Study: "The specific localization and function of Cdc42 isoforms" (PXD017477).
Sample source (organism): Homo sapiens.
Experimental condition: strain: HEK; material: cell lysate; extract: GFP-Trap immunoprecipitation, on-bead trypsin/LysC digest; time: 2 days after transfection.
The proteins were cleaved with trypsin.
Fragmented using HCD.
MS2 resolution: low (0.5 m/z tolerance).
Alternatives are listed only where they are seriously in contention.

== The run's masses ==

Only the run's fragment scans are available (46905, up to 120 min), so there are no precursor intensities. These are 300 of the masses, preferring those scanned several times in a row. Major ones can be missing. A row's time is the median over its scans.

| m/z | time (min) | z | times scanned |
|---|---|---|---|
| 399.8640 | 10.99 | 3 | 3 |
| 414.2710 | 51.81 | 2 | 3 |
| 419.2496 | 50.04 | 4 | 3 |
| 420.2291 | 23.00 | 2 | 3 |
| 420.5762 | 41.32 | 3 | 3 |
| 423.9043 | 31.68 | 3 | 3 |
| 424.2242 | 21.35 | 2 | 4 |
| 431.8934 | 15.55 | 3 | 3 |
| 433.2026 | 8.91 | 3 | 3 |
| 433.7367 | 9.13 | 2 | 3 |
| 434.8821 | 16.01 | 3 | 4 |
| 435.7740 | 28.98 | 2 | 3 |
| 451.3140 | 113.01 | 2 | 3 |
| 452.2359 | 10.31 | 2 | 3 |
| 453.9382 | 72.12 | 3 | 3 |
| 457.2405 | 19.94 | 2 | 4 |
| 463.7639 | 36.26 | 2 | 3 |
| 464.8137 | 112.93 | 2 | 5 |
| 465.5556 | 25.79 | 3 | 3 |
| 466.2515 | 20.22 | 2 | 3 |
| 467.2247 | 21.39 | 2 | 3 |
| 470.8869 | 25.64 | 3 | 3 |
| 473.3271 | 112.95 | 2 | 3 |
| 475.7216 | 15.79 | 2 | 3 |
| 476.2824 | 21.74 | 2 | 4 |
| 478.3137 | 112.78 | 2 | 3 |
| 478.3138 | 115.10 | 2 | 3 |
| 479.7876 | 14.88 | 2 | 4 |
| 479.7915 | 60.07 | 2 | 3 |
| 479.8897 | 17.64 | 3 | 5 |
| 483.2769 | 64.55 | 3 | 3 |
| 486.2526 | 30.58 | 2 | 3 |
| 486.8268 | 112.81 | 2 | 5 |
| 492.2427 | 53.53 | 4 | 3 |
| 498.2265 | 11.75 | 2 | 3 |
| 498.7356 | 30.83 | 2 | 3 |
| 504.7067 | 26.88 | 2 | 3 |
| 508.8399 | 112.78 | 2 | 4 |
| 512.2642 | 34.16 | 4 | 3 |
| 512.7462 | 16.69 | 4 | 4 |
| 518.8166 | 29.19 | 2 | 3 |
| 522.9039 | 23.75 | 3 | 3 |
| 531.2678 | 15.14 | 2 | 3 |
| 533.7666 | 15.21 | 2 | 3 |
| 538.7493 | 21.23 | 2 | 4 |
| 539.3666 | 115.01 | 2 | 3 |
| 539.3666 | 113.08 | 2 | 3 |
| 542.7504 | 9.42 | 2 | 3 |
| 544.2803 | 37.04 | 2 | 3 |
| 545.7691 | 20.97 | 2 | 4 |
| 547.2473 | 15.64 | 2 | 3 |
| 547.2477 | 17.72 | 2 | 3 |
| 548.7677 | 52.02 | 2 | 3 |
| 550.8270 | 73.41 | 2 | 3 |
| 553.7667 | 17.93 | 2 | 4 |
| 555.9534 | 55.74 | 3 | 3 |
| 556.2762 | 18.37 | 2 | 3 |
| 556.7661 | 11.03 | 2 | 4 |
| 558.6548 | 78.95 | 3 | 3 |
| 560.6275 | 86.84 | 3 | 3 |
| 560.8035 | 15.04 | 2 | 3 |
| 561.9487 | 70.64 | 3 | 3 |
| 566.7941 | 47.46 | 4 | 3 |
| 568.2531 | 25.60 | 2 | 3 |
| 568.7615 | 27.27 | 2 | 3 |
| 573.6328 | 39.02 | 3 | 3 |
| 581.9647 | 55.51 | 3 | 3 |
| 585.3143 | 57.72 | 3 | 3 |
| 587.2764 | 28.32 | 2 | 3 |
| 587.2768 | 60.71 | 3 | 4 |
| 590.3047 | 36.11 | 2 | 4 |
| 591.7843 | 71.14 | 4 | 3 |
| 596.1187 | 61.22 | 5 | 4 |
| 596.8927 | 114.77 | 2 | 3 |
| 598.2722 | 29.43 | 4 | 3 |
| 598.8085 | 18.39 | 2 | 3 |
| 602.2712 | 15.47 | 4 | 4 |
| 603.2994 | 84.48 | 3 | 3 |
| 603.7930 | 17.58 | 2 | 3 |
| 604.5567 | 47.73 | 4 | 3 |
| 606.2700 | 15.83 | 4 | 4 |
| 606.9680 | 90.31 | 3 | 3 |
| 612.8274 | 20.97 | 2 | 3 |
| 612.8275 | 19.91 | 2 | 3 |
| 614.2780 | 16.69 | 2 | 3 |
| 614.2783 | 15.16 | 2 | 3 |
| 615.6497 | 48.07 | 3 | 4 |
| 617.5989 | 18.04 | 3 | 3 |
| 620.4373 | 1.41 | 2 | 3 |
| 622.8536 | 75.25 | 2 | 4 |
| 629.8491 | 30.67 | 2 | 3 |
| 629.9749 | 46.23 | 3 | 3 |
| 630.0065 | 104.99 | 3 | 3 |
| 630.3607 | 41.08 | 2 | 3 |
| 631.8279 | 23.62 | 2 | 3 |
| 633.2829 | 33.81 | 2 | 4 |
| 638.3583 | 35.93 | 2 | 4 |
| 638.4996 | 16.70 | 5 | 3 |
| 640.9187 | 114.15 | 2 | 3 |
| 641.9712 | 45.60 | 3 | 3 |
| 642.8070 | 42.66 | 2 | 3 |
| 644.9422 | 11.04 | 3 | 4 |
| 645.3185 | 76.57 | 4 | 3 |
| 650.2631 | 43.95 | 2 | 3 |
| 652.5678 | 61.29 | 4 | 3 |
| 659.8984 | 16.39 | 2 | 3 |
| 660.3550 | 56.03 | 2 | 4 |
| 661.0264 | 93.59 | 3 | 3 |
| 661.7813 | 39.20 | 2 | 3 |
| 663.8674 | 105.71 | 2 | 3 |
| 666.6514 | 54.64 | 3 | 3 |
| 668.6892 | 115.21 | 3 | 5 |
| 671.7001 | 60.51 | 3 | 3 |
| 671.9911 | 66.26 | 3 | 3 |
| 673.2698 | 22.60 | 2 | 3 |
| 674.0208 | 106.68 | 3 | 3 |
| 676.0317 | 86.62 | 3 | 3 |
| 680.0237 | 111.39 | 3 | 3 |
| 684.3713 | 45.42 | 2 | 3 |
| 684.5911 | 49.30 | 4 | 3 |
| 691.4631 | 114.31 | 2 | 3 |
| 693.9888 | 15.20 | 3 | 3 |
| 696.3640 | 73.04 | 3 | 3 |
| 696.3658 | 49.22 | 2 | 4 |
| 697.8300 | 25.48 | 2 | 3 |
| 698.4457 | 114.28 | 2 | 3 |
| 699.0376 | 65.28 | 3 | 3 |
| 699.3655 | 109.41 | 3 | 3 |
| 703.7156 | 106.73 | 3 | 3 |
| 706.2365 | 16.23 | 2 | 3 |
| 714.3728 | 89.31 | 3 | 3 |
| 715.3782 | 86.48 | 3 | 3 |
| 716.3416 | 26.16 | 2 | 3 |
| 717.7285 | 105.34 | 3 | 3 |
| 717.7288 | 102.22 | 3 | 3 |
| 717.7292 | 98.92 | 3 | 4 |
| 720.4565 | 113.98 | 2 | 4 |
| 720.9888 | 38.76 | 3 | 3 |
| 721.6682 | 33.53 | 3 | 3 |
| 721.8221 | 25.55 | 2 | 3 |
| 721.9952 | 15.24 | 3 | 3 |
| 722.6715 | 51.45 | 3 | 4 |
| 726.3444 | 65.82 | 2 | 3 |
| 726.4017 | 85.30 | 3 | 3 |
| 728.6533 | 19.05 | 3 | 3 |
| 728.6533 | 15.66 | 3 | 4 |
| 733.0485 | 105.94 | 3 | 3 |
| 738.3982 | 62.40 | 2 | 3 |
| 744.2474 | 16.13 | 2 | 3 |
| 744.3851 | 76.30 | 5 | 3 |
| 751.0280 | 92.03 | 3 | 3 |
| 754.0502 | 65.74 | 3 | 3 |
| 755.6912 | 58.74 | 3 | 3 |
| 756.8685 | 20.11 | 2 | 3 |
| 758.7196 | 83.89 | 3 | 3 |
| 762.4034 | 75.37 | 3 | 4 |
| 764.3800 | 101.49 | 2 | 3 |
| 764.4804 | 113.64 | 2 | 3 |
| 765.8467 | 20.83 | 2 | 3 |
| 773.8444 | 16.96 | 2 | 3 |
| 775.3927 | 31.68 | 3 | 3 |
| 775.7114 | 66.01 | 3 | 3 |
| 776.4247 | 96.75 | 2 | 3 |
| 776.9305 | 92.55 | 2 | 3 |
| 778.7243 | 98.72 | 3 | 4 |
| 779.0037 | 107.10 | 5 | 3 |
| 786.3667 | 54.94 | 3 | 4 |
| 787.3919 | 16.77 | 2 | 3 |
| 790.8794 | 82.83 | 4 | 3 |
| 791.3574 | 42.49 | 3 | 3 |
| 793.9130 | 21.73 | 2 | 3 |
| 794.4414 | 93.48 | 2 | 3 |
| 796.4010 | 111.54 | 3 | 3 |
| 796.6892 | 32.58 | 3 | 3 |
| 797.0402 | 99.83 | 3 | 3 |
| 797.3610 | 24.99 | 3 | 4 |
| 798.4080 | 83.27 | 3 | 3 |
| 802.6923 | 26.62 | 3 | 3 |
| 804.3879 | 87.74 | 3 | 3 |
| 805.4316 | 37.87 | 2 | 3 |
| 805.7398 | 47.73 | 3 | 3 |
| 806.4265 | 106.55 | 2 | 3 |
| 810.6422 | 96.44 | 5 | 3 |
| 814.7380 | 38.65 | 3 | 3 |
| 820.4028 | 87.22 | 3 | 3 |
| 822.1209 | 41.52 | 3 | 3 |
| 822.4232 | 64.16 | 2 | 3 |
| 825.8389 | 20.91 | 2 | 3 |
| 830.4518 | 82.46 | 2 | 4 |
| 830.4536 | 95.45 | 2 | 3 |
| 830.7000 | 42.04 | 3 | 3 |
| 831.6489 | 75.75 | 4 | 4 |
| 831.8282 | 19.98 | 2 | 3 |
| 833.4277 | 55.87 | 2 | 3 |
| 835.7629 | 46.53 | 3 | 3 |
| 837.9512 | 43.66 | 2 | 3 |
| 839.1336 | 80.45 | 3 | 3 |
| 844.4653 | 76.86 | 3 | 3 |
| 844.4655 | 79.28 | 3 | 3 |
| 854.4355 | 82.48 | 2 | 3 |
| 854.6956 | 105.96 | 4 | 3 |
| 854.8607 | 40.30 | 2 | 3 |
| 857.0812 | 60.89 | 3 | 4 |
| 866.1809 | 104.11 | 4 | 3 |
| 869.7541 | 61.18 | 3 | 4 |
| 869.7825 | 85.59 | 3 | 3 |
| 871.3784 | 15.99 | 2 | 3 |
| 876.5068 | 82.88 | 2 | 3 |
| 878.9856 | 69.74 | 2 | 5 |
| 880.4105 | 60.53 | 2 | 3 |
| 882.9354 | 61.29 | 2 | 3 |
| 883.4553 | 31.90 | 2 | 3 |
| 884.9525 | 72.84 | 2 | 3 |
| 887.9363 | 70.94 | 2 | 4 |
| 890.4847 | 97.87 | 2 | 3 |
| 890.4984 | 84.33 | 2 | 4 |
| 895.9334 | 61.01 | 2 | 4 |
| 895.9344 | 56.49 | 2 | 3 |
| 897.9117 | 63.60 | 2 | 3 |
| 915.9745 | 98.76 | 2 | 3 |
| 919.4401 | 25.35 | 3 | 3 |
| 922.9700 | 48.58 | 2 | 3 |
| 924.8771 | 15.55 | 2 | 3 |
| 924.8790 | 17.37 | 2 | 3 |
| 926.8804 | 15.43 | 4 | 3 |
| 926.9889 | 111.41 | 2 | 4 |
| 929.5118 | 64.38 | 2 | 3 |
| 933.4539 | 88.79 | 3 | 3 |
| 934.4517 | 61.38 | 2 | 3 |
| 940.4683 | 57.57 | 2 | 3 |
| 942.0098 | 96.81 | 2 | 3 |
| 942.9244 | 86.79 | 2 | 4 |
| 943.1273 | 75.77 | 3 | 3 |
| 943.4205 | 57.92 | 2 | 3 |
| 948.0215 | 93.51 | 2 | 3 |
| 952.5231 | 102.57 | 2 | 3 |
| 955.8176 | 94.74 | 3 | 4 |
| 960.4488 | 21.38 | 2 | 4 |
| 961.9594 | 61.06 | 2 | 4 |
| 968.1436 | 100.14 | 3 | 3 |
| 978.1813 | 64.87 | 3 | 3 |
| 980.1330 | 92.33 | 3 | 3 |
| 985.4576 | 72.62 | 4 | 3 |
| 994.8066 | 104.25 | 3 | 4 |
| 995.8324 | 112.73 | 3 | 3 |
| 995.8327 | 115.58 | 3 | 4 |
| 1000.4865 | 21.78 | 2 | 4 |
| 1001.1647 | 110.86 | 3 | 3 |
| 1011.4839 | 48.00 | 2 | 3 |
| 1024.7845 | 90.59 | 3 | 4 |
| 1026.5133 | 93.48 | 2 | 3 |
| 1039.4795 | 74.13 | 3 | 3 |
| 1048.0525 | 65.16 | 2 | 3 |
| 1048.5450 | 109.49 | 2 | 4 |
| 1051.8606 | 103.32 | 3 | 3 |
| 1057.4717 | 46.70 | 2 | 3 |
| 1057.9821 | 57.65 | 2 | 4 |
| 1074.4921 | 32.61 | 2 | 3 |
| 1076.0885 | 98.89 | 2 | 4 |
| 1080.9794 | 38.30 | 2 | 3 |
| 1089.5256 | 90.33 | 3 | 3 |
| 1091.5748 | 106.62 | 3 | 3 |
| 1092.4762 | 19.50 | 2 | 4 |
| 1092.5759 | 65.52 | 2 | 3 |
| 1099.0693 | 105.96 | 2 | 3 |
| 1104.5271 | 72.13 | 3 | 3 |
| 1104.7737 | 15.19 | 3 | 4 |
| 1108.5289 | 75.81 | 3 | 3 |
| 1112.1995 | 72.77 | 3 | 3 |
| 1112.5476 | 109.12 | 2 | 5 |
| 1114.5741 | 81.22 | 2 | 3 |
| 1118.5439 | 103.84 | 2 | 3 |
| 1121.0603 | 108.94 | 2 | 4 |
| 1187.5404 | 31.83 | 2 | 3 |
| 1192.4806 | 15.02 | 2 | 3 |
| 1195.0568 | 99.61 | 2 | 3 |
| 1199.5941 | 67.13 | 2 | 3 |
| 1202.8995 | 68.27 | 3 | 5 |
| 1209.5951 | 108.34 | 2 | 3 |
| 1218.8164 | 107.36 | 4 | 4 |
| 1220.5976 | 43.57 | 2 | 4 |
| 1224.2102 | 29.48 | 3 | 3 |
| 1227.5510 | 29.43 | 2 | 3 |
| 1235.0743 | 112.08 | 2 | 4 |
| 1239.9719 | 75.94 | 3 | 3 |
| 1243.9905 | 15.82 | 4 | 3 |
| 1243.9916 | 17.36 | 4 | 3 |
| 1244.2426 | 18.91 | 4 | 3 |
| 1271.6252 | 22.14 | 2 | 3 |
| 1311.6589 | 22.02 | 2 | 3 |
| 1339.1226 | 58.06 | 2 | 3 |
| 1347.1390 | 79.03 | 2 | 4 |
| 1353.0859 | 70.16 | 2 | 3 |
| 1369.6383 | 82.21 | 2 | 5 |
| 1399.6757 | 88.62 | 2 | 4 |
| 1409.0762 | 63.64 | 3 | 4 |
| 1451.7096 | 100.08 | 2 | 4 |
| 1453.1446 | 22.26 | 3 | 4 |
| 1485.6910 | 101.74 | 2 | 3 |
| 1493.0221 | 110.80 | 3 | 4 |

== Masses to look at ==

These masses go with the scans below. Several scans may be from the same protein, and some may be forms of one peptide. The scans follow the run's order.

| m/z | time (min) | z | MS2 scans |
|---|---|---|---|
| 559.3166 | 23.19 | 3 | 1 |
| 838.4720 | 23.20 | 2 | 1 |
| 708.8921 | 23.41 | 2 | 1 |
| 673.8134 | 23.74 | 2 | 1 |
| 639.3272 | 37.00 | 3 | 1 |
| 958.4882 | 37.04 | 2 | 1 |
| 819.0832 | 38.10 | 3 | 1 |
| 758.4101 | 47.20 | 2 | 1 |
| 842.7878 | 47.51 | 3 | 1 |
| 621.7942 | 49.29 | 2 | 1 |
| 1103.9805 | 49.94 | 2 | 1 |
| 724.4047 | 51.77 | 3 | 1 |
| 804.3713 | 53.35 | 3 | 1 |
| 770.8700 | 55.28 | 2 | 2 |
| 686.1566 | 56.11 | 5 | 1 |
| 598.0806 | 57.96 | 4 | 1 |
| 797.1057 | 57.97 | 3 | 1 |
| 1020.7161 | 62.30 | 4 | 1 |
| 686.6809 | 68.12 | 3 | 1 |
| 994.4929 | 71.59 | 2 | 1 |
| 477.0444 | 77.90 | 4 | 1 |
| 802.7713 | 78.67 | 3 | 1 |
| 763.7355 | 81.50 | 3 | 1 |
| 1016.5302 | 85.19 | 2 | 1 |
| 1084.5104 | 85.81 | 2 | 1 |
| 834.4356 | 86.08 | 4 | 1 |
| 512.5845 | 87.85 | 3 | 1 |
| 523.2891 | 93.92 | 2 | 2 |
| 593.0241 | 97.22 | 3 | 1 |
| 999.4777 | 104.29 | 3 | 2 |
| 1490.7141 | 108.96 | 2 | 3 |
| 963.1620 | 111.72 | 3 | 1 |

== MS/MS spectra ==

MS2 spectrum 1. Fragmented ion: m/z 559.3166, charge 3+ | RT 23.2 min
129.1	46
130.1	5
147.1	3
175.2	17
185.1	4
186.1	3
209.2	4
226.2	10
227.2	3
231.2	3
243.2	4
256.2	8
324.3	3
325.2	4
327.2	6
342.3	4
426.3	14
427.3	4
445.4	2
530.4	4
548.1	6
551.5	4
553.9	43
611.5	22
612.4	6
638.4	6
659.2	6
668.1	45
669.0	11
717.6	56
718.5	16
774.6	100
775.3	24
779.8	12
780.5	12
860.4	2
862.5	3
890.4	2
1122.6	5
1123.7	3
Interpreted peaks: 175.2: y1 +R, 426.3: y3 +NH, 638.4: y5 +PD, 611.5: y10²⁺, 668.1: y11²⁺ +L, 717.6: y12²⁺ +V, 774.6: y13²⁺ +N, 243.2: b2 +KN, 342.3: b3 +V, 445.4: y7-H2O²⁺, 226.2: b2-NH3, 324.3: b3-H2O, 325.2: b3-NH3
Candidate peptides:
#1 KNVLTNVLRPDNHR [99%]
Source protein: Partitioning defective 6 homolog beta (PARD6B, Q9BYG5)

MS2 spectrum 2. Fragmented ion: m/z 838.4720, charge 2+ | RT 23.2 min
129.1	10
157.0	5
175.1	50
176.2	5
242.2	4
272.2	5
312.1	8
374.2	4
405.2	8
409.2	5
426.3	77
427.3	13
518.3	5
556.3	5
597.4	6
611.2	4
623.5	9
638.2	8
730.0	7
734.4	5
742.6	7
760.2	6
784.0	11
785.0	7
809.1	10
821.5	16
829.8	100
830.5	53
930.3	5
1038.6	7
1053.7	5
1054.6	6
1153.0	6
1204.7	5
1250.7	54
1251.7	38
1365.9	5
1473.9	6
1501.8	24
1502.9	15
The same neutral mass as scan 1, in a different charge state and at about the same time. Shared peaks include scan 1's y1, y3, y5 and y10²⁺.
Interpreted peaks: 175.1: y1 +R, 312.1: y2 +H, 426.3: y3 +N, 638.2: y5 +PD, 611.2: y10²⁺, 556.3: b5, 1038.6: b9, 1250.7: b11 +PD, 1501.8: b13 +NH, 157.0: y1-H2O, 409.2: y3-NH3, 1204.7: y10-NH3, 1473.9: a13, 829.8: p-H2O²⁺, 830.5: p-NH3²⁺, 1251.7: b11 isotope, 1502.9: b13 isotope
Candidate peptides:
#1 KNVLTNVLRPDNHR [90%]
Source protein: Partitioning defective 6 homolog beta (PARD6B, Q9BYG5)

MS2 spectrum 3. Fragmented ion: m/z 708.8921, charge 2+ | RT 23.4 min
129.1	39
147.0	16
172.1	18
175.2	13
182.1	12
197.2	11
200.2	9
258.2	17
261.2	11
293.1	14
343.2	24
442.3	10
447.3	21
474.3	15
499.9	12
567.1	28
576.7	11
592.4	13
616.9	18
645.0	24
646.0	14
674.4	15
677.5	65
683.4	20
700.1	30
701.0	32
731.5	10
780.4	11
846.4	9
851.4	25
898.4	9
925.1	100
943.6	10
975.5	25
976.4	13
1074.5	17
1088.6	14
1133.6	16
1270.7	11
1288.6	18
Interpreted peaks: 147.0: y1 +K, 343.2: y3 +PV, 474.3: y4 +M, 731.5: y6 +KE, 846.4: y7 +D, 975.5: y8 +E, 1088.6: y9 +I, 1288.6: y11 +SL, 645.0: y11²⁺, 442.3: b4, 943.6: b8, 1074.5: b9 +M, 1270.7: b11 +PV, 129.1: y1-H2O, 592.4: y10-H2O²⁺, 700.1: p-H2O²⁺, 976.4: y8 isotope
Candidate peptides:
#1 KSLIEDKEMPVK [99%]
Source protein: Importin-8 (IPO8, O15397)

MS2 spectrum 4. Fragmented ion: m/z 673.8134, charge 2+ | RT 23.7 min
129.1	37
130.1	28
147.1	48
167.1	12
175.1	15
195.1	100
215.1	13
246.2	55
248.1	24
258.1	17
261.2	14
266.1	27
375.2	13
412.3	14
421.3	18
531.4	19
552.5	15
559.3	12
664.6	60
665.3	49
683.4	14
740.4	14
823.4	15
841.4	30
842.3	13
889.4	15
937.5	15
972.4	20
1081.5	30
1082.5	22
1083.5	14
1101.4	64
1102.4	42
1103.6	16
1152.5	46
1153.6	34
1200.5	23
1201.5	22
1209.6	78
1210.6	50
Interpreted peaks: 147.1: y1 +K, 246.2: y2 +V, 375.2: y3 +E, 937.5: y9, 1081.5: y11 +GS, 1152.5: y12 +A, 1209.6: y13 +G, 195.1: b2 +HG, 266.1: b3 +A, 683.4: b8, 740.4: b9 +G, 841.4: b10 +T, 421.3: b10²⁺, 972.4: b11 +M, 1101.4: b12 +E, 1200.5: b13 +V, 129.1: y1-H2O, 248.1: b3-H2O, 823.4: b10-H2O, 167.1: a2, 664.6: p-H2O²⁺, 842.3: b10 isotope, 1082.5: y11 isotope, 1102.4: b12 isotope, 1153.6: y12 isotope, 1210.6: y13 isotope
Candidate peptides:
#1 HGAGSGCLGTMEVK [90%]
Source protein: Partitioning defective 6 homolog beta (PARD6B, Q9BYG5)

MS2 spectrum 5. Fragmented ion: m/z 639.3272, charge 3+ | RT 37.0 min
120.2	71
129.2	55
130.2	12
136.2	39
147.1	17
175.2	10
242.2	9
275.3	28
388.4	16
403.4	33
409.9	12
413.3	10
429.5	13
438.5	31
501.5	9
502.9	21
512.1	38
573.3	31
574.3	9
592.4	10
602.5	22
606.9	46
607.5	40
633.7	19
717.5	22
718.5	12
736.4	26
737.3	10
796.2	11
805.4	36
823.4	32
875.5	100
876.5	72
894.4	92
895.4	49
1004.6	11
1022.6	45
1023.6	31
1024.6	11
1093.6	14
Interpreted peaks: 147.1: y1 +K, 275.3: y2 +K, 388.4: y3 +I, 501.5: y4 +L, 602.5: y5 +T, 717.5: y6 +D, 409.9: y7²⁺ +T, 875.5: y8 +G, 438.5: y8²⁺, 1022.6: y9 +F, 512.1: y9²⁺, 1093.6: y10 +A, 573.3: b5, 736.4: b6 +Y, 823.4: b7 +S, 129.2: y1-H2O, 429.5: y8-H2O²⁺, 1004.6: y9-H2O, 502.9: y9-H2O²⁺, 805.4: b7-H2O, 894.4: b8 or y16²⁺, 633.7: p-H2O³⁺, 120.2: imm F, 136.2: imm Y, 574.3: b5 isotope, 718.5: y6 isotope, 737.3: b6 isotope, 876.5: y8 isotope, 1023.6: y9 isotope
Candidate peptides:
#1 KEEADYSAFGTDTLIKK [99%]
Source protein: Partitioning defective 6 homolog beta (PARD6B, Q9BYG5)

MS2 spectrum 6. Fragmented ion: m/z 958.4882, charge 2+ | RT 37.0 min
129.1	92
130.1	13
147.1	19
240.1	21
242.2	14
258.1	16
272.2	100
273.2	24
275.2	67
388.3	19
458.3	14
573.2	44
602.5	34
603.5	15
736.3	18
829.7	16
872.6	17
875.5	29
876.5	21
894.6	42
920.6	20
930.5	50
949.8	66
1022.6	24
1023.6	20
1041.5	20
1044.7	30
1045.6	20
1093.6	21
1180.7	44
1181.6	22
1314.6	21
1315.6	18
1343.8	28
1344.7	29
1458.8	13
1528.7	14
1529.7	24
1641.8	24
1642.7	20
The same neutral mass as scan 5, at another charge and at about the same time. Recurring here: that scan's b6, y1, y2, y3, y5, y8, y9 and y10.
Interpreted peaks: 147.1: y1 +K, 275.2: y2 +K, 388.3: y3 +I, 602.5: y5 +TL, 875.5: y8 +GTD, 1022.6: y9 +F, 1093.6: y10 +A, 1180.7: y11 +S, 1343.8: y12 +Y, 1458.8: y13 +D, 1529.7: y14 +A, 894.6: y16²⁺ +EE, 258.1: b2 +KE, 458.3: b4 +EA, 573.2: b5 +D, 736.3: b6 +Y, 1041.5: b9 +SAF, 1314.6: b12 +GTD, 1528.7: b14 +TL, 1641.8: b15 +I, 129.1: y1-H2O, 240.1: b2-H2O, 949.8: p-H2O²⁺, 603.5: y5 isotope, 1181.6: y11 isotope, 1315.6: b12 isotope, 1344.7: y12 isotope, 1642.7: b15 isotope
Candidate peptides:
#1 KEEADYSAFGTDTLIKK [99%]
Source protein: Partitioning defective 6 homolog beta (PARD6B, Q9BYG5)

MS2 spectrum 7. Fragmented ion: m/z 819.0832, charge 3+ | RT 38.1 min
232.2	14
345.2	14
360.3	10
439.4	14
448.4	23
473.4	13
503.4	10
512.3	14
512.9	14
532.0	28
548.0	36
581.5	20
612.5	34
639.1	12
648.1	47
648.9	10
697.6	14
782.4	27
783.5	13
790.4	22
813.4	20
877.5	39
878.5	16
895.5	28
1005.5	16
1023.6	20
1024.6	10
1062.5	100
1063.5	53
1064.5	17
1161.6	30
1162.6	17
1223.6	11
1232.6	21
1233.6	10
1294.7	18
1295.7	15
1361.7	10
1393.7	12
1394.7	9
Interpreted peaks: 232.2: y2 +GR, 360.3: y3 +K, 473.4: y4 +I, 790.4: y7 +SDD, 877.5: y8 +S, 1005.5: y9 +Q, 1062.5: y10 +G, 532.0: y10²⁺, 1161.6: y11 +V, 581.5: y11²⁺, 1232.6: y12 +A, 1361.7: y13 +E, 345.2: b3 +SRT, 782.4: b7, 895.5: b8 +L, 448.4: b8²⁺, 1023.6: b9 +Q, 512.3: b9²⁺, 548.0: b10²⁺ +A, 1223.6: b11 +E, 612.5: b11²⁺, 1294.7: b12 +A, 648.1: b12²⁺, 1393.7: b13 +V, 697.6: b13²⁺, 639.1: b12-H2O²⁺, 439.4: y8²⁺ or b8-H2O²⁺, 503.4: y9²⁺ or b9-H2O²⁺, 813.4: p-H2O³⁺, 783.5: b7 isotope, 1024.6: b9 isotope, 1063.5: y10 isotope, 1162.6: y11 isotope, 1233.6: y12 isotope, 1295.7: b12 isotope, 1394.7: b13 isotope
Candidate peptides:
#1 SRTPGPWLQAEAVGQSSDDIKGR [99%]
Source protein: WAS/WASL-interacting protein family member 3 (WIPF3, A6NGB9)

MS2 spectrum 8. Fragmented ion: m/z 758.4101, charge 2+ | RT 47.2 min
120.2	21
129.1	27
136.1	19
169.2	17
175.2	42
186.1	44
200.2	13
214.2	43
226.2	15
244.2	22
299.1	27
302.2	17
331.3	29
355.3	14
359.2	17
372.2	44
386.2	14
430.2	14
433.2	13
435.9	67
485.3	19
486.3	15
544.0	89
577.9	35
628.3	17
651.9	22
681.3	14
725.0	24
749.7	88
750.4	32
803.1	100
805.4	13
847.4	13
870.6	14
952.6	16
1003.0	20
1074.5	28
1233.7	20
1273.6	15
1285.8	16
Interpreted peaks: 175.2: y1 +R, 331.3: y2 +R, 870.6: y7, 435.9: y7²⁺, 544.0: y9²⁺ +TD, 651.9: y11²⁺ +TD, 214.2: b2 +NV, 430.2: b4 +TD, 1285.8: y11-NH3, 628.3: b6-H2O, 186.1: a2, 749.7: p-H2O²⁺
Candidate peptides:
#1 NVTDTDILALERR [90%]
Source protein: Golgi pH regulator A (GPR89A, B7ZAQ6)

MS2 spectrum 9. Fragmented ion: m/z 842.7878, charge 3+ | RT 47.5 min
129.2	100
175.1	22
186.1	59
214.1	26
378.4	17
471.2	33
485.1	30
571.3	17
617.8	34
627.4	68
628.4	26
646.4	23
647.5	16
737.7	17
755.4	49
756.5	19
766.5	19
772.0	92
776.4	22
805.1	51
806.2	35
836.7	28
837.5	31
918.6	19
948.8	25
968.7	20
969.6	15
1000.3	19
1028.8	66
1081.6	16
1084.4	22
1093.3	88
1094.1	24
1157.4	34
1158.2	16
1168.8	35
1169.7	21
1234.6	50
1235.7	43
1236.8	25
Interpreted peaks: 175.1: y1 +R, 627.4: y6, 755.4: y7 +K, 378.4: y7²⁺, 968.7: y9 +NV, 485.1: y9²⁺, 1081.6: y10 +L, 1168.8: y11 +S, 805.1: y15²⁺, 948.8: y18²⁺ +TVS, 1000.3: y19²⁺ +C, 1028.8: y20²⁺ +G, 1093.3: y21²⁺ +E, 1157.4: y22²⁺ +K, 772.0: y22³⁺, 214.1: b2 +NV, 471.2: b4 +KE, 918.6: b9, 186.1: a2, 628.4: y6 isotope, 969.6: y9 isotope, 1169.7: y11 isotope
Candidate peptides:
#1 NVKEGCTVSPETISLNVKGPGLQR [90%]
Source protein: Dynamin-like GTPase OPA1, mitochondrial (OPA1, O60313)

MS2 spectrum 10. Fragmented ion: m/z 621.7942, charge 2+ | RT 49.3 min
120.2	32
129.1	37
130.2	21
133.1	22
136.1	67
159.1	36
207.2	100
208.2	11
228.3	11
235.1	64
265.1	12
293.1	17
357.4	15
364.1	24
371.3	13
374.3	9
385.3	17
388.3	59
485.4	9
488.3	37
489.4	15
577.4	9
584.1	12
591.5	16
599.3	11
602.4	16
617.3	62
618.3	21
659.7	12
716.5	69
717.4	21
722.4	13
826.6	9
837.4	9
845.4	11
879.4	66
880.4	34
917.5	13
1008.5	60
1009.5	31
Interpreted peaks: 385.3: y3 +PIR, 488.3: y4 +C, 617.3: y5 +E, 716.5: y6 +V, 879.4: y7 +Y, 1008.5: y8 +E, 235.1: b2 +AY, 364.1: b3 +E, 599.3: y5-H2O, 577.4: y9-H2O²⁺, 207.2: a2, 136.1: imm Y, 489.4: y4 isotope, 618.3: y5 isotope, 717.4: y6 isotope, 880.4: y7 isotope, 1009.5: y8 isotope
Candidate peptides:
#1 AYEYVECPIR [90%]
Source protein: Holocytochrome c-type synthase (HCCS, P53701)

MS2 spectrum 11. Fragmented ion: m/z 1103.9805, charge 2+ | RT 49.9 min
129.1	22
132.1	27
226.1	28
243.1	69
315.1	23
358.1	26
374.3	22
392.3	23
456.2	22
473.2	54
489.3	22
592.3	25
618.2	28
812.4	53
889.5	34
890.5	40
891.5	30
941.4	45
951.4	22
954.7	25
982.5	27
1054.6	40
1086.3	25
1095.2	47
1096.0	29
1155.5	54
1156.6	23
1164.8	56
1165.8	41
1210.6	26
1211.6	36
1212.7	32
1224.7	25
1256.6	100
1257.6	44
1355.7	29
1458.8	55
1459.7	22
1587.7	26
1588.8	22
Interpreted peaks: 489.3: y4, 618.2: y5 +E, 812.4: y7 +GH, 941.4: y8 +E, 1054.6: y9 +L, 1155.5: y10 +T, 1256.6: y11 +T, 1355.7: y12 +V, 1458.8: y13 +C, 1587.7: y14 +E, 243.1: b2 +NQ, 358.1: b3 +D, 473.2: b4 +D, 951.4: b8, 129.1: y1-H2O, 226.1: b2-NH3, 456.2: b4-NH3, 592.3: a5, 1095.2: p-H2O²⁺, 1096.0: p-NH3²⁺, 1156.6: y10 isotope, 1257.6: y11 isotope, 1459.7: y13 isotope, 1588.8: y14 isotope
Candidate peptides:
#1 NQDDFECVTTLEGHENEVK [90%]
Source protein: Probable cytosolic iron-sulfur protein assembly protein CIAO1 (CIAO1, O76071)

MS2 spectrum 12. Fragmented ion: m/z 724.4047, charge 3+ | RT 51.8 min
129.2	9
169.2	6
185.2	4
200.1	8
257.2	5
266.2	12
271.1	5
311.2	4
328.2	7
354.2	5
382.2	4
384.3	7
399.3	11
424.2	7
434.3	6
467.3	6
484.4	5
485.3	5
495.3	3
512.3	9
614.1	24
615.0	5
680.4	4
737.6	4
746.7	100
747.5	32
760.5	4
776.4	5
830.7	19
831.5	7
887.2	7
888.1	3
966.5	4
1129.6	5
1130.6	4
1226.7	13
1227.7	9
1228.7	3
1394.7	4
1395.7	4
Interpreted peaks: 1129.6: y10, 1226.7: y11 +P, 614.1: y11²⁺, 746.7: y14²⁺ +PPA, 830.7: y16²⁺ +PA, 887.2: y17²⁺ +L, 129.2: b2 +AG, 200.1: b3 +A, 328.2: b4 +Q, 399.3: b5 +A, 512.3: b6 +L, 680.4: b8 +PA, 737.6: y14-H2O²⁺, 311.2: b4-NH3, 382.2: b5-NH3, 495.3: b6-NH3, 484.4: a6, 1130.6: y10 isotope, 1227.7: y11 isotope
Candidate peptides:
#1 AGAQALPAPPAPPGSQPFLQKK [99%]
Source protein: WAS/WASL-interacting protein family member 3 (WIPF3, A6NGB9)

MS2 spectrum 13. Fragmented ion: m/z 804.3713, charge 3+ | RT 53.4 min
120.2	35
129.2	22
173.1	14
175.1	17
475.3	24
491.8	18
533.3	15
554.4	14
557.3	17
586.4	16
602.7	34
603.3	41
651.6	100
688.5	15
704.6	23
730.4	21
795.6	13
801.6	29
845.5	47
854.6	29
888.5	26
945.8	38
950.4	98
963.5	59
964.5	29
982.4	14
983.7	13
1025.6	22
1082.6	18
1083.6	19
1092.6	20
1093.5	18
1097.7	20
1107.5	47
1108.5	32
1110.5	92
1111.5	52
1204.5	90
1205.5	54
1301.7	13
Interpreted peaks: 475.3: y4, 603.3: y5 +K, 1107.5: y9, 554.4: y9²⁺, 1204.5: y10 +P, 602.7: y10²⁺, 1301.7: y11 +P, 651.6: y11²⁺, 533.3: b4, 963.5: b8, 1110.5: b9 +F, 129.2: y1-H2O, 586.4: y5-NH3, 120.2: imm F, 964.5: b8 isotope, 1108.5: y9 isotope, 1111.5: b9 isotope, 1205.5: y10 isotope
Candidate peptides:
#1 FTFHSVEDFPPPDEYKPCQK [90%]
Source protein: WAS/WASL-interacting protein family member 3 (WIPF3, A6NGB9)

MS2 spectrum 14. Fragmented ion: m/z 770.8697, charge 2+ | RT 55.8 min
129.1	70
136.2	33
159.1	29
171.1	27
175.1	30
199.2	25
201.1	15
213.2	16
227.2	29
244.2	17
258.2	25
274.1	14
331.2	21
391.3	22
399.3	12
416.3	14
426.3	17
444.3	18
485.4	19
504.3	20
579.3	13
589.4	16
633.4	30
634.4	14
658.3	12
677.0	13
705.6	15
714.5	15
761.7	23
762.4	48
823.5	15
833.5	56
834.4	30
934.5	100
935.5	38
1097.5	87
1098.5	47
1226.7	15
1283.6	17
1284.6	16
Interpreted peaks: 175.1: y1 +R, 391.3: y3 +CI, 504.3: y4 +L, 633.4: y5 +E, 833.5: y7 +AE, 934.5: y8 +T, 1097.5: y9 +Y, 1226.7: y10 +E, 1283.6: y11 +G, 714.5: y13²⁺ +GS, 171.1: b2 +LG, 258.2: b3 +S, 444.3: b5 +GE, 677.0: y12-H2O²⁺, 705.6: y13-H2O²⁺, 426.3: b5-H2O, 589.4: b6-H2O, 416.3: a5, 579.3: a6, 136.2: imm Y, 634.4: y5 isotope, 834.4: y7 isotope, 935.5: y8 isotope, 1098.5: y9 isotope, 1284.6: y11 isotope
Candidate peptides:
#1 LGSGEYTAEELCIR [90%]
Source protein: Tyrosine-protein kinase JAK1 (JAK1, P23458)

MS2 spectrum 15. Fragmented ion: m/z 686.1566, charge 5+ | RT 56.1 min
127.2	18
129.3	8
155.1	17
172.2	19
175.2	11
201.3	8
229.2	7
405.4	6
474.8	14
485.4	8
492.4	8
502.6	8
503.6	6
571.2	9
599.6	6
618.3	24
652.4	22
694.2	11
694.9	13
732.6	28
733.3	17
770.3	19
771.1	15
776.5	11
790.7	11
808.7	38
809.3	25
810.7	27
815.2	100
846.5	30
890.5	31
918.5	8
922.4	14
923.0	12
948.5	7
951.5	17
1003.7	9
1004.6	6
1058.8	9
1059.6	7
Interpreted peaks: 175.2: y1 +R, 890.5: y8, 1003.7: y9 +L, 571.2: y10²⁺ +H, 599.6: y11²⁺ +G, 694.2: y19³⁺, 770.3: y21³⁺ +LD, 808.7: y22³⁺ +D, 922.4: y25³⁺ +PML, 951.5: y26³⁺ +S, 172.2: b2 +GN, 918.5: b26³⁺, 485.4: y4-H2O, 155.1: b2-NH3, 502.6: y9²⁺ or b10²⁺, 846.5: y23³⁺ or b24³⁺
Candidate peptides:
#1 GNPGLHSPMLDLDNDTRPSVLGHLSQTASLKR [90%]
Source protein: Exocyst complex component 2 (EXOC2, Q96KP1)

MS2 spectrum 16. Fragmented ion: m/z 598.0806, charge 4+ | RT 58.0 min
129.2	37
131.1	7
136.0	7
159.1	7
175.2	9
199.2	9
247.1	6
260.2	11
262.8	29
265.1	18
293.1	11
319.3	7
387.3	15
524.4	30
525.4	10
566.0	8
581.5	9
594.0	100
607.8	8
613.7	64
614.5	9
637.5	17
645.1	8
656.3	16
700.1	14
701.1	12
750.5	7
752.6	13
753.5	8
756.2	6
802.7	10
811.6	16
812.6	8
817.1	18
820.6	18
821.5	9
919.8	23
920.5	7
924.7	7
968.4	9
Interpreted peaks: 175.2: y1 +R, 387.3: y3 +IV, 524.4: y4 +H, 262.8: y4²⁺, 637.5: y5 +L, 319.3: y5²⁺, 750.5: y6 +L, 802.7: y13²⁺, 919.8: y15²⁺ +PH, 613.7: y15³⁺, 656.3: y16³⁺ +K, 293.1: b2 +EY, 756.2: b12²⁺, 820.6: b13²⁺ +E, 811.6: b13-H2O²⁺, 924.7: b15-H2O²⁺, 265.1: a2, 700.1: y17³⁺ or b17-H2O³⁺, 594.0: p-H2O⁴⁺, 136.0: imm Y, 525.4: y4 isotope
Candidate peptides:
#1 EYMKPHVRPIMQELLHIVR [99%]
Source protein: Importin-8 (IPO8, O15397)

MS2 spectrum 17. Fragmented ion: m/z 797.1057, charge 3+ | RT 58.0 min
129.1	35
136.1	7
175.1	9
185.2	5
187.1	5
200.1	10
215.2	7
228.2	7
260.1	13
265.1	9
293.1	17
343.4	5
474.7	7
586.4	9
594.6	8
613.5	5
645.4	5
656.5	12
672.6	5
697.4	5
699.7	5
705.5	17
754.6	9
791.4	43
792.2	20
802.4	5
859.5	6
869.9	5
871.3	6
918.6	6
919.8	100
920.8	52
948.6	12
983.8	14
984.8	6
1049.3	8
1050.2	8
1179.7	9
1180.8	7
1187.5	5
The same neutral mass as scan 16, at another charge and at about the same time. The peaks in common include that scan's b2, y1, y13²⁺, y15²⁺, y15³⁺ and y16³⁺.
Interpreted peaks: 175.1: y1 +R, 802.4: y13²⁺, 871.3: y14²⁺ +H, 919.8: y15²⁺ +P, 613.5: y15³⁺, 983.8: y16²⁺ +K, 656.5: y16³⁺, 1049.3: y17²⁺ +M, 754.6: y18³⁺ +Y, 293.1: b2 +EY, 265.1: a2, 791.4: p-H2O³⁺, 136.1: imm Y
Candidate peptides:
#1 EYMKPHVRPIMQELLHIVR [90%]
Source protein: Importin-8 (IPO8, O15397)

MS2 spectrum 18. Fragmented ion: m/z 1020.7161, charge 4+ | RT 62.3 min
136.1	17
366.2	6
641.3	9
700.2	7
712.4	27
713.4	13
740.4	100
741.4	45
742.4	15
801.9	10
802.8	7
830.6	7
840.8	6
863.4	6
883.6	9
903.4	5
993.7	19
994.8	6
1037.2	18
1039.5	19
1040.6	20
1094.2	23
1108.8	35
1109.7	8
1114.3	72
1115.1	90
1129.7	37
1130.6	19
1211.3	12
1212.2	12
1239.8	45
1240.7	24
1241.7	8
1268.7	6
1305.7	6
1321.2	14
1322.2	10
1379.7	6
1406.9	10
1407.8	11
Interpreted peaks: 883.6: y15²⁺, 993.7: y17²⁺ +GY, 1037.2: y18²⁺ +S, 1094.2: y19²⁺ +N, 1129.7: y20²⁺ +A, 1211.3: y21²⁺ +Y, 1239.8: y22²⁺ +G, 1321.2: y23²⁺ +Y, 1406.9: y25²⁺ +GN, 1114.3: y30³⁺, 641.3: b7, 740.4: b8 +V, 1268.7: b13, 830.6: b17²⁺, 700.2: y6-H2O, 712.4: a8, 801.9: b16²⁺ or y21-H2O³⁺, 136.1: imm Y, 741.4: b8 isotope
Candidate peptides:
#1 RAGLGEGVPPGNYGNYGYANSGYSACEEENERLTESLR [90%]
Source protein: BET1 homolog (BET1, O15155)

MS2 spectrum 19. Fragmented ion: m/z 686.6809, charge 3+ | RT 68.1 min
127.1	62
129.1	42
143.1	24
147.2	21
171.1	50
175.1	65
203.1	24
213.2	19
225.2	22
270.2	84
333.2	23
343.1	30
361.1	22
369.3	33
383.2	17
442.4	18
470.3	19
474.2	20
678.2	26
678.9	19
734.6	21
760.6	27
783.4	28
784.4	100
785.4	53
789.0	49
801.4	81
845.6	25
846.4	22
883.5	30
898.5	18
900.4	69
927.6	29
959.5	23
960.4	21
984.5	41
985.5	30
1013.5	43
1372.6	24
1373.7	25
Interpreted peaks: 147.2: y1 +K, 783.4: y7, 1372.6: y12, 760.6: y13²⁺ +F, 789.0: y14²⁺ +G, 845.6: y15²⁺ +L, 171.1: b2 +GL, 270.2: b3 +V, 369.3: b4 +V, 129.1: y1-H2O, 143.1: a2, 1373.7: y12 isotope
Candidate peptides:
#1 GLVVLGFPCNQFGHQENAK [90%]
Source protein: Glutathione peroxidase 1 (GPX1, P07203)

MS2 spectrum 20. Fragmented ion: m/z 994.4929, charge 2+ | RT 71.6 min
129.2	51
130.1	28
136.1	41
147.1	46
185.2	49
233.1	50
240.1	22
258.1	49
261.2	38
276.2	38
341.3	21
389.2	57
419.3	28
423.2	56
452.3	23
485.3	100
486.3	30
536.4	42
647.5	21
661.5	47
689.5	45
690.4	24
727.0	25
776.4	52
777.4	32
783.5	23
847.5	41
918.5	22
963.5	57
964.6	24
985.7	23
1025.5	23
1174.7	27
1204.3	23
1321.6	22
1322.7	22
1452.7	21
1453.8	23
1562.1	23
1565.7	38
Interpreted peaks: 147.1: y1 +K, 276.2: y2 +E, 423.2: y3 +F, 536.4: y4 +L, 1025.5: y8, 419.3: b3 +YVR, 963.5: b9, 1174.7: b11 +PN, 1321.6: b12 +F, 661.5: b12²⁺, 1452.7: b13 +M, 727.0: b13²⁺, 1565.7: b14 +L, 783.5: b14²⁺, 129.2: y1-H2O, 258.1: y2-H2O, 985.7: p-H2O²⁺, 964.6: b9 isotope, 1322.7: b12 isotope, 1453.8: b13 isotope
Candidate peptides:
#1 YVRPGGGFEPNFMLFEK [98%]
Source protein: Glutathione peroxidase 1 (GPX1, P07203)

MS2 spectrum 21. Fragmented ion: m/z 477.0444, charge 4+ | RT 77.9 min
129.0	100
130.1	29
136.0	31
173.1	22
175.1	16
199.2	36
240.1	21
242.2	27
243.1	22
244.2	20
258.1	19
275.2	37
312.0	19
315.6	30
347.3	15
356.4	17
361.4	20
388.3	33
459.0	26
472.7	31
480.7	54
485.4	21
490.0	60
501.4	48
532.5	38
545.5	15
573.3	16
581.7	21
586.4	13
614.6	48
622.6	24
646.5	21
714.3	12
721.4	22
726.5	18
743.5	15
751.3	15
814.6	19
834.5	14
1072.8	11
Interpreted peaks: 275.2: y2 +KK, 388.3: y3 +L, 501.4: y4 +L, 614.6: y5 +I, 743.5: y6 +E, 814.6: y7 +A, 485.4: b5, 312.0: b6²⁺ +H, 721.4: b7 +V, 361.4: b7²⁺, 834.5: b8 +I, 490.0: b10²⁺ +GS, 646.5: b13²⁺ +LAE, 726.5: y6-NH3, 573.3: b12-NH3²⁺ or b12-H2O²⁺, 472.7: p-H2O⁴⁺
Candidate peptides:
#1 KDGALHVIGSLAEILLKK [99%]
Source protein: Importin-8 (IPO8, O15397)

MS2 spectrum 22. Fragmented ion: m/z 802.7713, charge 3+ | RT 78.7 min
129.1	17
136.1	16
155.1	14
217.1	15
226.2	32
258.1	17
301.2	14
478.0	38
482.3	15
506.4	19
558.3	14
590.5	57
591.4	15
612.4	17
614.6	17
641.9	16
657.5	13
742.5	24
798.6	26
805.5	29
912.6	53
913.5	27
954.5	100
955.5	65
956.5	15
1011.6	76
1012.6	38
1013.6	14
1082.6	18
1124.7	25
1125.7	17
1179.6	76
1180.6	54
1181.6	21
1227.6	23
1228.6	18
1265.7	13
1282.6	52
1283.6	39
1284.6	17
Interpreted peaks: 742.5: y6, 954.5: y8 +PD, 478.0: y8²⁺, 1082.6: y10 +GA, 1179.6: y11 +P, 590.5: y11²⁺, 1282.6: y12 +C, 641.9: y12²⁺, 612.4: b6, 798.6: b8 +AD, 912.6: b9 +N, 1011.6: b10 +V, 506.4: b10²⁺, 1124.7: b11 +I, 1227.6: b12 +C, 614.6: b12²⁺, 482.3: y4 or b5-NH3, 913.5: b9 isotope, 955.5: y8 isotope, 1012.6: b10 isotope, 1125.7: b11 isotope, 1180.6: y11 isotope, 1228.6: b12 isotope, 1283.6: y12 isotope
Candidate peptides:
#1 KGTVLLADNVICPGAPDFLAHVR [90%]
Source protein: Catechol O-methyltransferase (COMT, P21964)

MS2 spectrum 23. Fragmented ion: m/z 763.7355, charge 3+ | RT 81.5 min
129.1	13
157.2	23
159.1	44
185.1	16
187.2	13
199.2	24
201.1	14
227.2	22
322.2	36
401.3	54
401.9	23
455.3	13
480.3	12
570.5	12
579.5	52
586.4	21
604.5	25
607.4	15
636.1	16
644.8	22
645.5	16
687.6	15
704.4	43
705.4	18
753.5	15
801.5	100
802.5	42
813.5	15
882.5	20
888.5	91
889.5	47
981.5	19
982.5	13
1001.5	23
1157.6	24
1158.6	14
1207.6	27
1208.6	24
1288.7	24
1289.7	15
Interpreted peaks: 322.2: y2 +FR, 607.4: y5 +LGD, 704.4: y6 +P, 801.5: y7 +P, 401.3: y7²⁺, 888.5: y8 +S, 1001.5: y9 +I, 1157.6: b10, 579.5: b10²⁺, 1288.7: b11 +M, 644.8: b11²⁺, 157.2: y1-H2O, 570.5: b10-H2O²⁺, 636.1: b11-H2O²⁺, 705.4: y6 isotope, 802.5: y7 isotope, 889.5: y8 isotope, 1158.6: b10 isotope, 1289.7: b11 isotope
Candidate peptides:
#1 EKLRDLLSSDMISPPLGDFR [90%]
Source protein: Cdc42 effector protein 2 (CDC42EP2, O14613)

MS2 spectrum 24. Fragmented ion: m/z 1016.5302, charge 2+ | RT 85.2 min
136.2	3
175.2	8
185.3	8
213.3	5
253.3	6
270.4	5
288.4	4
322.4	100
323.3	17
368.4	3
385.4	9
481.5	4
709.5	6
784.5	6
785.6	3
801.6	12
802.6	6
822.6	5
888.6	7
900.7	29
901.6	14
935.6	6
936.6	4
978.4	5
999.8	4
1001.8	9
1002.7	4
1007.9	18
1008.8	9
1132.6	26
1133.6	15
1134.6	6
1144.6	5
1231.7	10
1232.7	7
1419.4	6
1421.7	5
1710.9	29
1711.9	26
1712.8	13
Against scan 23, this peptide measures about 257.14 Da lighter. The peaks in common include scan 23's y2, y7, y8 and y9. Moved by the same mass: scan 23's b10 to 900.7 (b8 here).
Interpreted peaks: 175.2: y1 +R, 322.4: y2 +F, 801.6: y7, 888.6: y8 +S, 1001.8: y9 +I, 1132.6: y10 +M, 1421.7: y13 +SSD, 270.4: b2 +LR, 385.4: b3 +D, 900.7: b8, 1144.6: b10 +MI, 1231.7: b11 +S, 1710.9: b16, 784.5: y7-NH3, 253.3: b2-NH3, 368.4: b3-NH3, 481.5: b4-NH3, 1007.9: p-H2O²⁺, 802.6: y7 isotope, 901.6: b8 isotope, 1002.7: y9 isotope, 1133.6: y10 isotope, 1232.7: b11 isotope, 1711.9: b16 isotope
Candidate peptides:
#1 LRDLLSSDMISPPLGDFR [99%]
Source protein: Cdc42 effector protein 2 (CDC42EP2, O14613)

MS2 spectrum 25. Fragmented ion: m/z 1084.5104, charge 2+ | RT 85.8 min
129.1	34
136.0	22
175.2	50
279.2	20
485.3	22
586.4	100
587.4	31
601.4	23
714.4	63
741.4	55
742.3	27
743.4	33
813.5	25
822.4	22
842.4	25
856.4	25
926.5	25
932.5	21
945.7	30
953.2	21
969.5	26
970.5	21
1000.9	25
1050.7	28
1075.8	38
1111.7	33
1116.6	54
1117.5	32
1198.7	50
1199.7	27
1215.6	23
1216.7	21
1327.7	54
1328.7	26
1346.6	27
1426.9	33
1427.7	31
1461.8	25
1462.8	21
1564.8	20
Interpreted peaks: 175.2: y1 +R, 741.4: y5, 856.4: y6 +D, 969.5: y7 +L, 1116.6: y8 +F, 1215.6: y9 +V, 1346.6: y10 +M, 1461.8: y11 +D, 945.7: y15²⁺, 279.2: b2 +YD, 822.4: b7, 1564.8: b13, 586.4: y4-H2O, 1075.8: p-H2O²⁺, 587.4: y4-H2O isotope, 742.3: y5 isotope, 1117.5: y8 isotope, 1216.7: y9 isotope, 1462.8: y11 isotope
Candidate peptides:
#1 YDVDTLDMVFLDHWKDR [99%]
Source protein: Catechol O-methyltransferase (COMT, P21964)

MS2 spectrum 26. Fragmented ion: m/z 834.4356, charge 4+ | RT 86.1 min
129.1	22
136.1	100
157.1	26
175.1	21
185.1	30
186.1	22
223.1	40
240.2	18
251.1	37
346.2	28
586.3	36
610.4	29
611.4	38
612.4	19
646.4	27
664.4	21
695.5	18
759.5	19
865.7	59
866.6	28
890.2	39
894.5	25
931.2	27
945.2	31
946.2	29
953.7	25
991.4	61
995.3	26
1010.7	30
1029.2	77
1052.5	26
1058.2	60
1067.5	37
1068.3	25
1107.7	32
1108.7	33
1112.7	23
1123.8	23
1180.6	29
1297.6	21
Interpreted peaks: 175.1: y1 +R, 664.4: y5, 890.2: y15²⁺, 1010.7: y17²⁺ +LQ, 1067.5: y18²⁺ +L, 1123.8: y19²⁺ +L, 1180.6: y20²⁺ +L, 894.5: y23³⁺ +SPH, 991.4: y25³⁺ +YQ, 1029.2: y26³⁺ +L, 251.1: b2 +YS, 157.1: y1-H2O, 646.4: y5-H2O, 346.2: b3-H2O, 223.1: a2, 1058.2: y27³⁺ or y18-H2O²⁺, 1297.6: y22²⁺ or b11-H2O, 136.1: imm Y
Candidate peptides:
#1 YSLYQSPHLLLLQGYSQQHDSLVYVLNR [99%]
Source protein: Ras-associating and dilute domain-containing protein (RADIL, Q96JH8)

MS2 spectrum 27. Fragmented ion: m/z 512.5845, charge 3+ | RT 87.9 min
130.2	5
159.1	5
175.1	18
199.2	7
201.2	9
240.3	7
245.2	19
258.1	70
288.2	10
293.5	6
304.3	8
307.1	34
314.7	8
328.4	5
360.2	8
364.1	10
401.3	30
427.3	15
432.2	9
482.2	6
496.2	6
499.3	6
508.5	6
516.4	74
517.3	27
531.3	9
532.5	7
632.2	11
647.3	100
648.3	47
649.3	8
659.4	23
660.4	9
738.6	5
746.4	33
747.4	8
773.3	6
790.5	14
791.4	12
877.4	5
Interpreted peaks: 175.1: y1 +R, 288.2: y2 +L, 401.3: y3 +I, 201.2: y3²⁺, 516.4: y4 +D, 647.3: y5 +M, 746.4: y6 +V, 877.4: y7 +M, 427.3: b4, 659.4: b6 +CE, 790.5: b7 +M, 499.3: y4-NH3, 773.3: b7-NH3, 328.4: a3, 517.3: y4 isotope, 648.3: y5 isotope, 660.4: b6 isotope, 747.4: y6 isotope
Candidate peptides:
#1 VQQACEMVMDILR [90%]
Source protein: Far upstream element-binding protein 2 (KHSRP, Q92945)

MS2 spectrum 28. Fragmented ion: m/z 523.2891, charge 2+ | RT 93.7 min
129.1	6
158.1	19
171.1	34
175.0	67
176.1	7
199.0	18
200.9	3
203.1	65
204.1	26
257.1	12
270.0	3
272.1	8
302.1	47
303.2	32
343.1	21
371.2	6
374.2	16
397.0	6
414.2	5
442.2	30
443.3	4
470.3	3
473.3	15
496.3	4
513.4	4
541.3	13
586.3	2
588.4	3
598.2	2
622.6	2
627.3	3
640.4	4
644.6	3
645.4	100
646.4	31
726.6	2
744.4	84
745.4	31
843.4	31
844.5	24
Interpreted peaks: no assignments
Candidate peptides: unassigned

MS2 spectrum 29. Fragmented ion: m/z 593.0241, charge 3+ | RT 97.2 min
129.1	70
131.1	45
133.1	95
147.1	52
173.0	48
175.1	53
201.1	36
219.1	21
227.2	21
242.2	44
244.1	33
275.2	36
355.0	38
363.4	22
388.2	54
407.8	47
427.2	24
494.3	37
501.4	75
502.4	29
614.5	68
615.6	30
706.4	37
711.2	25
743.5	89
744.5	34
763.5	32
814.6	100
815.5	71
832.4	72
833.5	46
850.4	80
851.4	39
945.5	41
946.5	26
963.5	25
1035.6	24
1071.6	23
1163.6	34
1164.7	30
Against scan 21, this peptide measures about 128.10 Da lighter. The peaks in common include that scan's y2, y3, y4, y5, y6 and y7. Moved by the same mass: that scan's b8 to 706.4 (b7 here).
Interpreted peaks: 147.1: y1 +K, 275.2: y2 +K, 388.2: y3 +L, 501.4: y4 +L, 614.5: y5 +I, 743.5: y6 +E, 814.6: y7 +A, 407.8: y7²⁺, 1071.6: y10 +GSL, 711.2: y13²⁺ +HVI, 173.0: b2 +DG, 244.1: b3 +A, 494.3: b5 +LH, 706.4: b7 +VI, 763.5: b8 +G, 850.4: b9 +S, 963.5: b10 +L, 1163.6: b12 +AE, 129.1: y1-H2O, 363.4: y6-H2O²⁺, 502.4: y4 isotope, 615.6: y5 isotope, 744.5: y6 isotope, 851.4: b9 isotope, 1164.7: b12 isotope
Candidate peptides:
#1 DGALHVIGSLAEILLKK [99%]
Source protein: Importin-8 (IPO8, O15397)

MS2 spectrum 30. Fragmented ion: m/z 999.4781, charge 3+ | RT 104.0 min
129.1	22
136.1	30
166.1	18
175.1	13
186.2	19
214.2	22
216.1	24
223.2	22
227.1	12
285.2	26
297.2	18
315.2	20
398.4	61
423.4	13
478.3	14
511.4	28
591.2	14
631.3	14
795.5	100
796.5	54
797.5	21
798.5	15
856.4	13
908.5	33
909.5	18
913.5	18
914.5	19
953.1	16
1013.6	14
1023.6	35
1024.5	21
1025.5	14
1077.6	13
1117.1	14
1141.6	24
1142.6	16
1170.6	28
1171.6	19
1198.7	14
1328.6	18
Interpreted peaks: 175.1: y1 +R, 423.4: y3 +FT, 795.5: y6 +PFQ, 908.5: y7 +L, 1023.6: y8 +D, 1170.6: y9 +F, 1328.6: y11 +GT, 285.2: b2 +FH, 511.4: b4 +LL, 913.5: b8, 1141.6: b10 +VE, 1198.7: b11 +G, 398.4: b3 or y6²⁺, 796.5: y6 isotope, 909.5: y7 isotope, 1024.5: y8 isotope, 1142.6: b10 isotope, 1171.6: y9 isotope
Candidate peptides:
#1 FHLLPGTM[Oxidation]VEGPEEDGTFDLPFQFTR [98%]
Source protein: Cdc42 effector protein 2 (CDC42EP2, O14613)

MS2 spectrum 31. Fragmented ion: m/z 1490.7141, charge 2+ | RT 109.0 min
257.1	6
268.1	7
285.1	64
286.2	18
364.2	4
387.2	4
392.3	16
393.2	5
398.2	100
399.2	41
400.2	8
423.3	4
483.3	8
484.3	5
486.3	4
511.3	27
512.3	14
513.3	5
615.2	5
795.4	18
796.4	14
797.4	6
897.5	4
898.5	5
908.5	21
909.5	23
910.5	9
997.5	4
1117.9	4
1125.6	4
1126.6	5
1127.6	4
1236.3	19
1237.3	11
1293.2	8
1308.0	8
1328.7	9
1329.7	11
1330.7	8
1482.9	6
Compared with scan 30, this peptide measures about 16.00 Da lighter. The peaks in common include that scan's b2, b4, y3, y6, y7 and y11. Shifted by that mass: scan 30's b8 to 897.5, b10 to 1125.6.
Interpreted peaks: 423.3: y3 +FTR, 795.4: y6 +PFQ, 908.5: y7 +L, 1328.7: y11, 285.1: b2 +FH, 398.2: b3 +L, 511.3: b4 +L, 897.5: b8, 1125.6: b10 +VE, 257.1: a2, 483.3: a4
Candidate peptides:
#1 FHLLPGTMVEGPEEDGTFDLPFQFTR [90%]
Source protein: Cdc42 effector protein 2 (CDC42EP2, O14613)

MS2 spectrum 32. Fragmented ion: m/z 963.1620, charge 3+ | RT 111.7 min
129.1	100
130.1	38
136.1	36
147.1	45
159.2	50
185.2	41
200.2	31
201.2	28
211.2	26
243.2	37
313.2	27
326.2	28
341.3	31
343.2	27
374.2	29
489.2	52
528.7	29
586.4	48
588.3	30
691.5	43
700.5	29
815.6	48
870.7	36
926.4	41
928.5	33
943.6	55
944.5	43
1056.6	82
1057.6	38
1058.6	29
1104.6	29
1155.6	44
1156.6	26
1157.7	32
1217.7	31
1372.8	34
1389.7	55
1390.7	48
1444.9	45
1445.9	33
Interpreted peaks: 147.1: y1 +K, 374.2: y3 +NI, 489.2: y4 +D, 588.3: y5 +V, 815.6: y7 +NL, 943.6: y8 +Q, 1056.6: y9 +I, 1157.7: y10 +T, 1389.7: y12 +CE, 185.2: b2 +AI, 313.2: b3 +Q, 928.5: b8, 700.5: b12²⁺, 129.1: y1-H2O, 243.2: y2-NH3, 691.5: b12-H2O²⁺, 528.7: b9²⁺ or y9²⁺, 1057.6: y9 isotope, 1390.7: y12 isotope
Candidate peptides:
#1 AIQTEKEQQIETVCETIQNLVDNIK [90%]
Source protein: Serine/threonine-protein kinase SMG1 (SMG1, Q96Q15)

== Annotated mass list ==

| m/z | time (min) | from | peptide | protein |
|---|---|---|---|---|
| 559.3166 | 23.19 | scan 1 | KNVLTNVLRPDNHR | PARD6B |
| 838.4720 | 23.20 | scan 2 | KNVLTNVLRPDNHR | PARD6B |
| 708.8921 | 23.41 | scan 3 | KSLIEDKEMPVK | IPO8 |
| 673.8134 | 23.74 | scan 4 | HGAGSGCLGTMEVK | PARD6B |
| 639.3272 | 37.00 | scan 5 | KEEADYSAFGTDTLIKK | PARD6B |
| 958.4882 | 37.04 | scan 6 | KEEADYSAFGTDTLIKK | PARD6B |
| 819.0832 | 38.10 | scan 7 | SRTPGPWLQAEAVGQSSDDIKGR | WIPF3 |
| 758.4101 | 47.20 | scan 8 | NVTDTDILALERR | GPR89A |
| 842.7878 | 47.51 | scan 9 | NVKEGCTVSPETISLNVKGPGLQR | OPA1 |
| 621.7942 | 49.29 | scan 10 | AYEYVECPIR | HCCS |
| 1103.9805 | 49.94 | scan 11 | NQDDFECVTTLEGHENEVK | CIAO1 |
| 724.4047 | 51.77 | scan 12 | AGAQALPAPPAPPGSQPFLQKK | WIPF3 |
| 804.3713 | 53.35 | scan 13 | FTFHSVEDFPPPDEYKPCQK | WIPF3 |
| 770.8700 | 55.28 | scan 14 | LGSGEYTAEELCIR | JAK1 |
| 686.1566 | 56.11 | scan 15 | GNPGLHSPMLDLDNDTRPSVLGHLSQTASLKR | EXOC2 |
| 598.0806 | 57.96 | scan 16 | EYMKPHVRPIMQELLHIVR | IPO8 |
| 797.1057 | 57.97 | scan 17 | EYMKPHVRPIMQELLHIVR | IPO8 |
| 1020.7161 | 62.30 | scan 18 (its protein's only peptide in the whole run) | RAGLGEGVPPGNYGNYGYANSGYSACEEENERLTESLR | BET1 (rests on one peptide) |
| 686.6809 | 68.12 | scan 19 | GLVVLGFPCNQFGHQENAK | GPX1 |
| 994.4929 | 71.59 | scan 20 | YVRPGGGFEPNFMLFEK | GPX1 |
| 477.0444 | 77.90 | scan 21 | KDGALHVIGSLAEILLKK | IPO8 |
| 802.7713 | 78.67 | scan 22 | KGTVLLADNVICPGAPDFLAHVR | COMT |
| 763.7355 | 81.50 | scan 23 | EKLRDLLSSDMISPPLGDFR | CDC42EP2 |
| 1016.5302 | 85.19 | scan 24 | LRDLLSSDMISPPLGDFR | CDC42EP2 |
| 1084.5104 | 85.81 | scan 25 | YDVDTLDMVFLDHWKDR | COMT |
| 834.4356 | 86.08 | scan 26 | YSLYQSPHLLLLQGYSQQHDSLVYVLNR | RADIL |
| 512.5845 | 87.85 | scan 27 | VQQACEMVMDILR | KHSRP |
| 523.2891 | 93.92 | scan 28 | not assigned | - |
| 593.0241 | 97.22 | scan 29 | DGALHVIGSLAEILLKK | IPO8 |
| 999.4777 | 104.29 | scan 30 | FHLLPGTM[Oxidation]VEGPEEDGTFDLPFQFTR | CDC42EP2 |
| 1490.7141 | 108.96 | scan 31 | FHLLPGTMVEGPEEDGTFDLPFQFTR | CDC42EP2 |
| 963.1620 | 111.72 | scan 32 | AIQTEKEQQIETVCETIQNLVDNIK | SMG1 |

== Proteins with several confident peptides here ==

- Scans 1, 2, 4, 5 and 6: 3 peptides of Partitioning defective 6 homolog beta (PARD6B, Q9BYG5). These scans cover residues 7-20 and 96-126 of its 372 residues.
- Scans 3, 16, 17, 21 and 29: 4 peptides of Importin-8 (IPO8, O15397). These scans cover residues 430-447, 504-515 and 534-552 of its 1037 residues.
- Scans 7, 12 and 13: 3 peptides of WAS/WASL-interacting protein family member 3 (WIPF3, A6NGB9). These scans cover residues 340-361, 423-442 and 451-473 of its 483 residues.
- Scans 19 and 20: 2 peptides of Glutathione peroxidase 1 (GPX1, P07203). These scans cover residues 70-88 and 98-114 of its 203 residues.
- Scans 22 and 25: 2 peptides of Catechol O-methyltransferase (COMT, P21964). These scans cover residues 180-196 and 212-234 of its 271 residues.
- Scans 23, 24, 30 and 31: 3 peptides of Cdc42 effector protein 2 (CDC42EP2, O14613). These scans cover residues 19-38 and 62-87 of its 210 residues.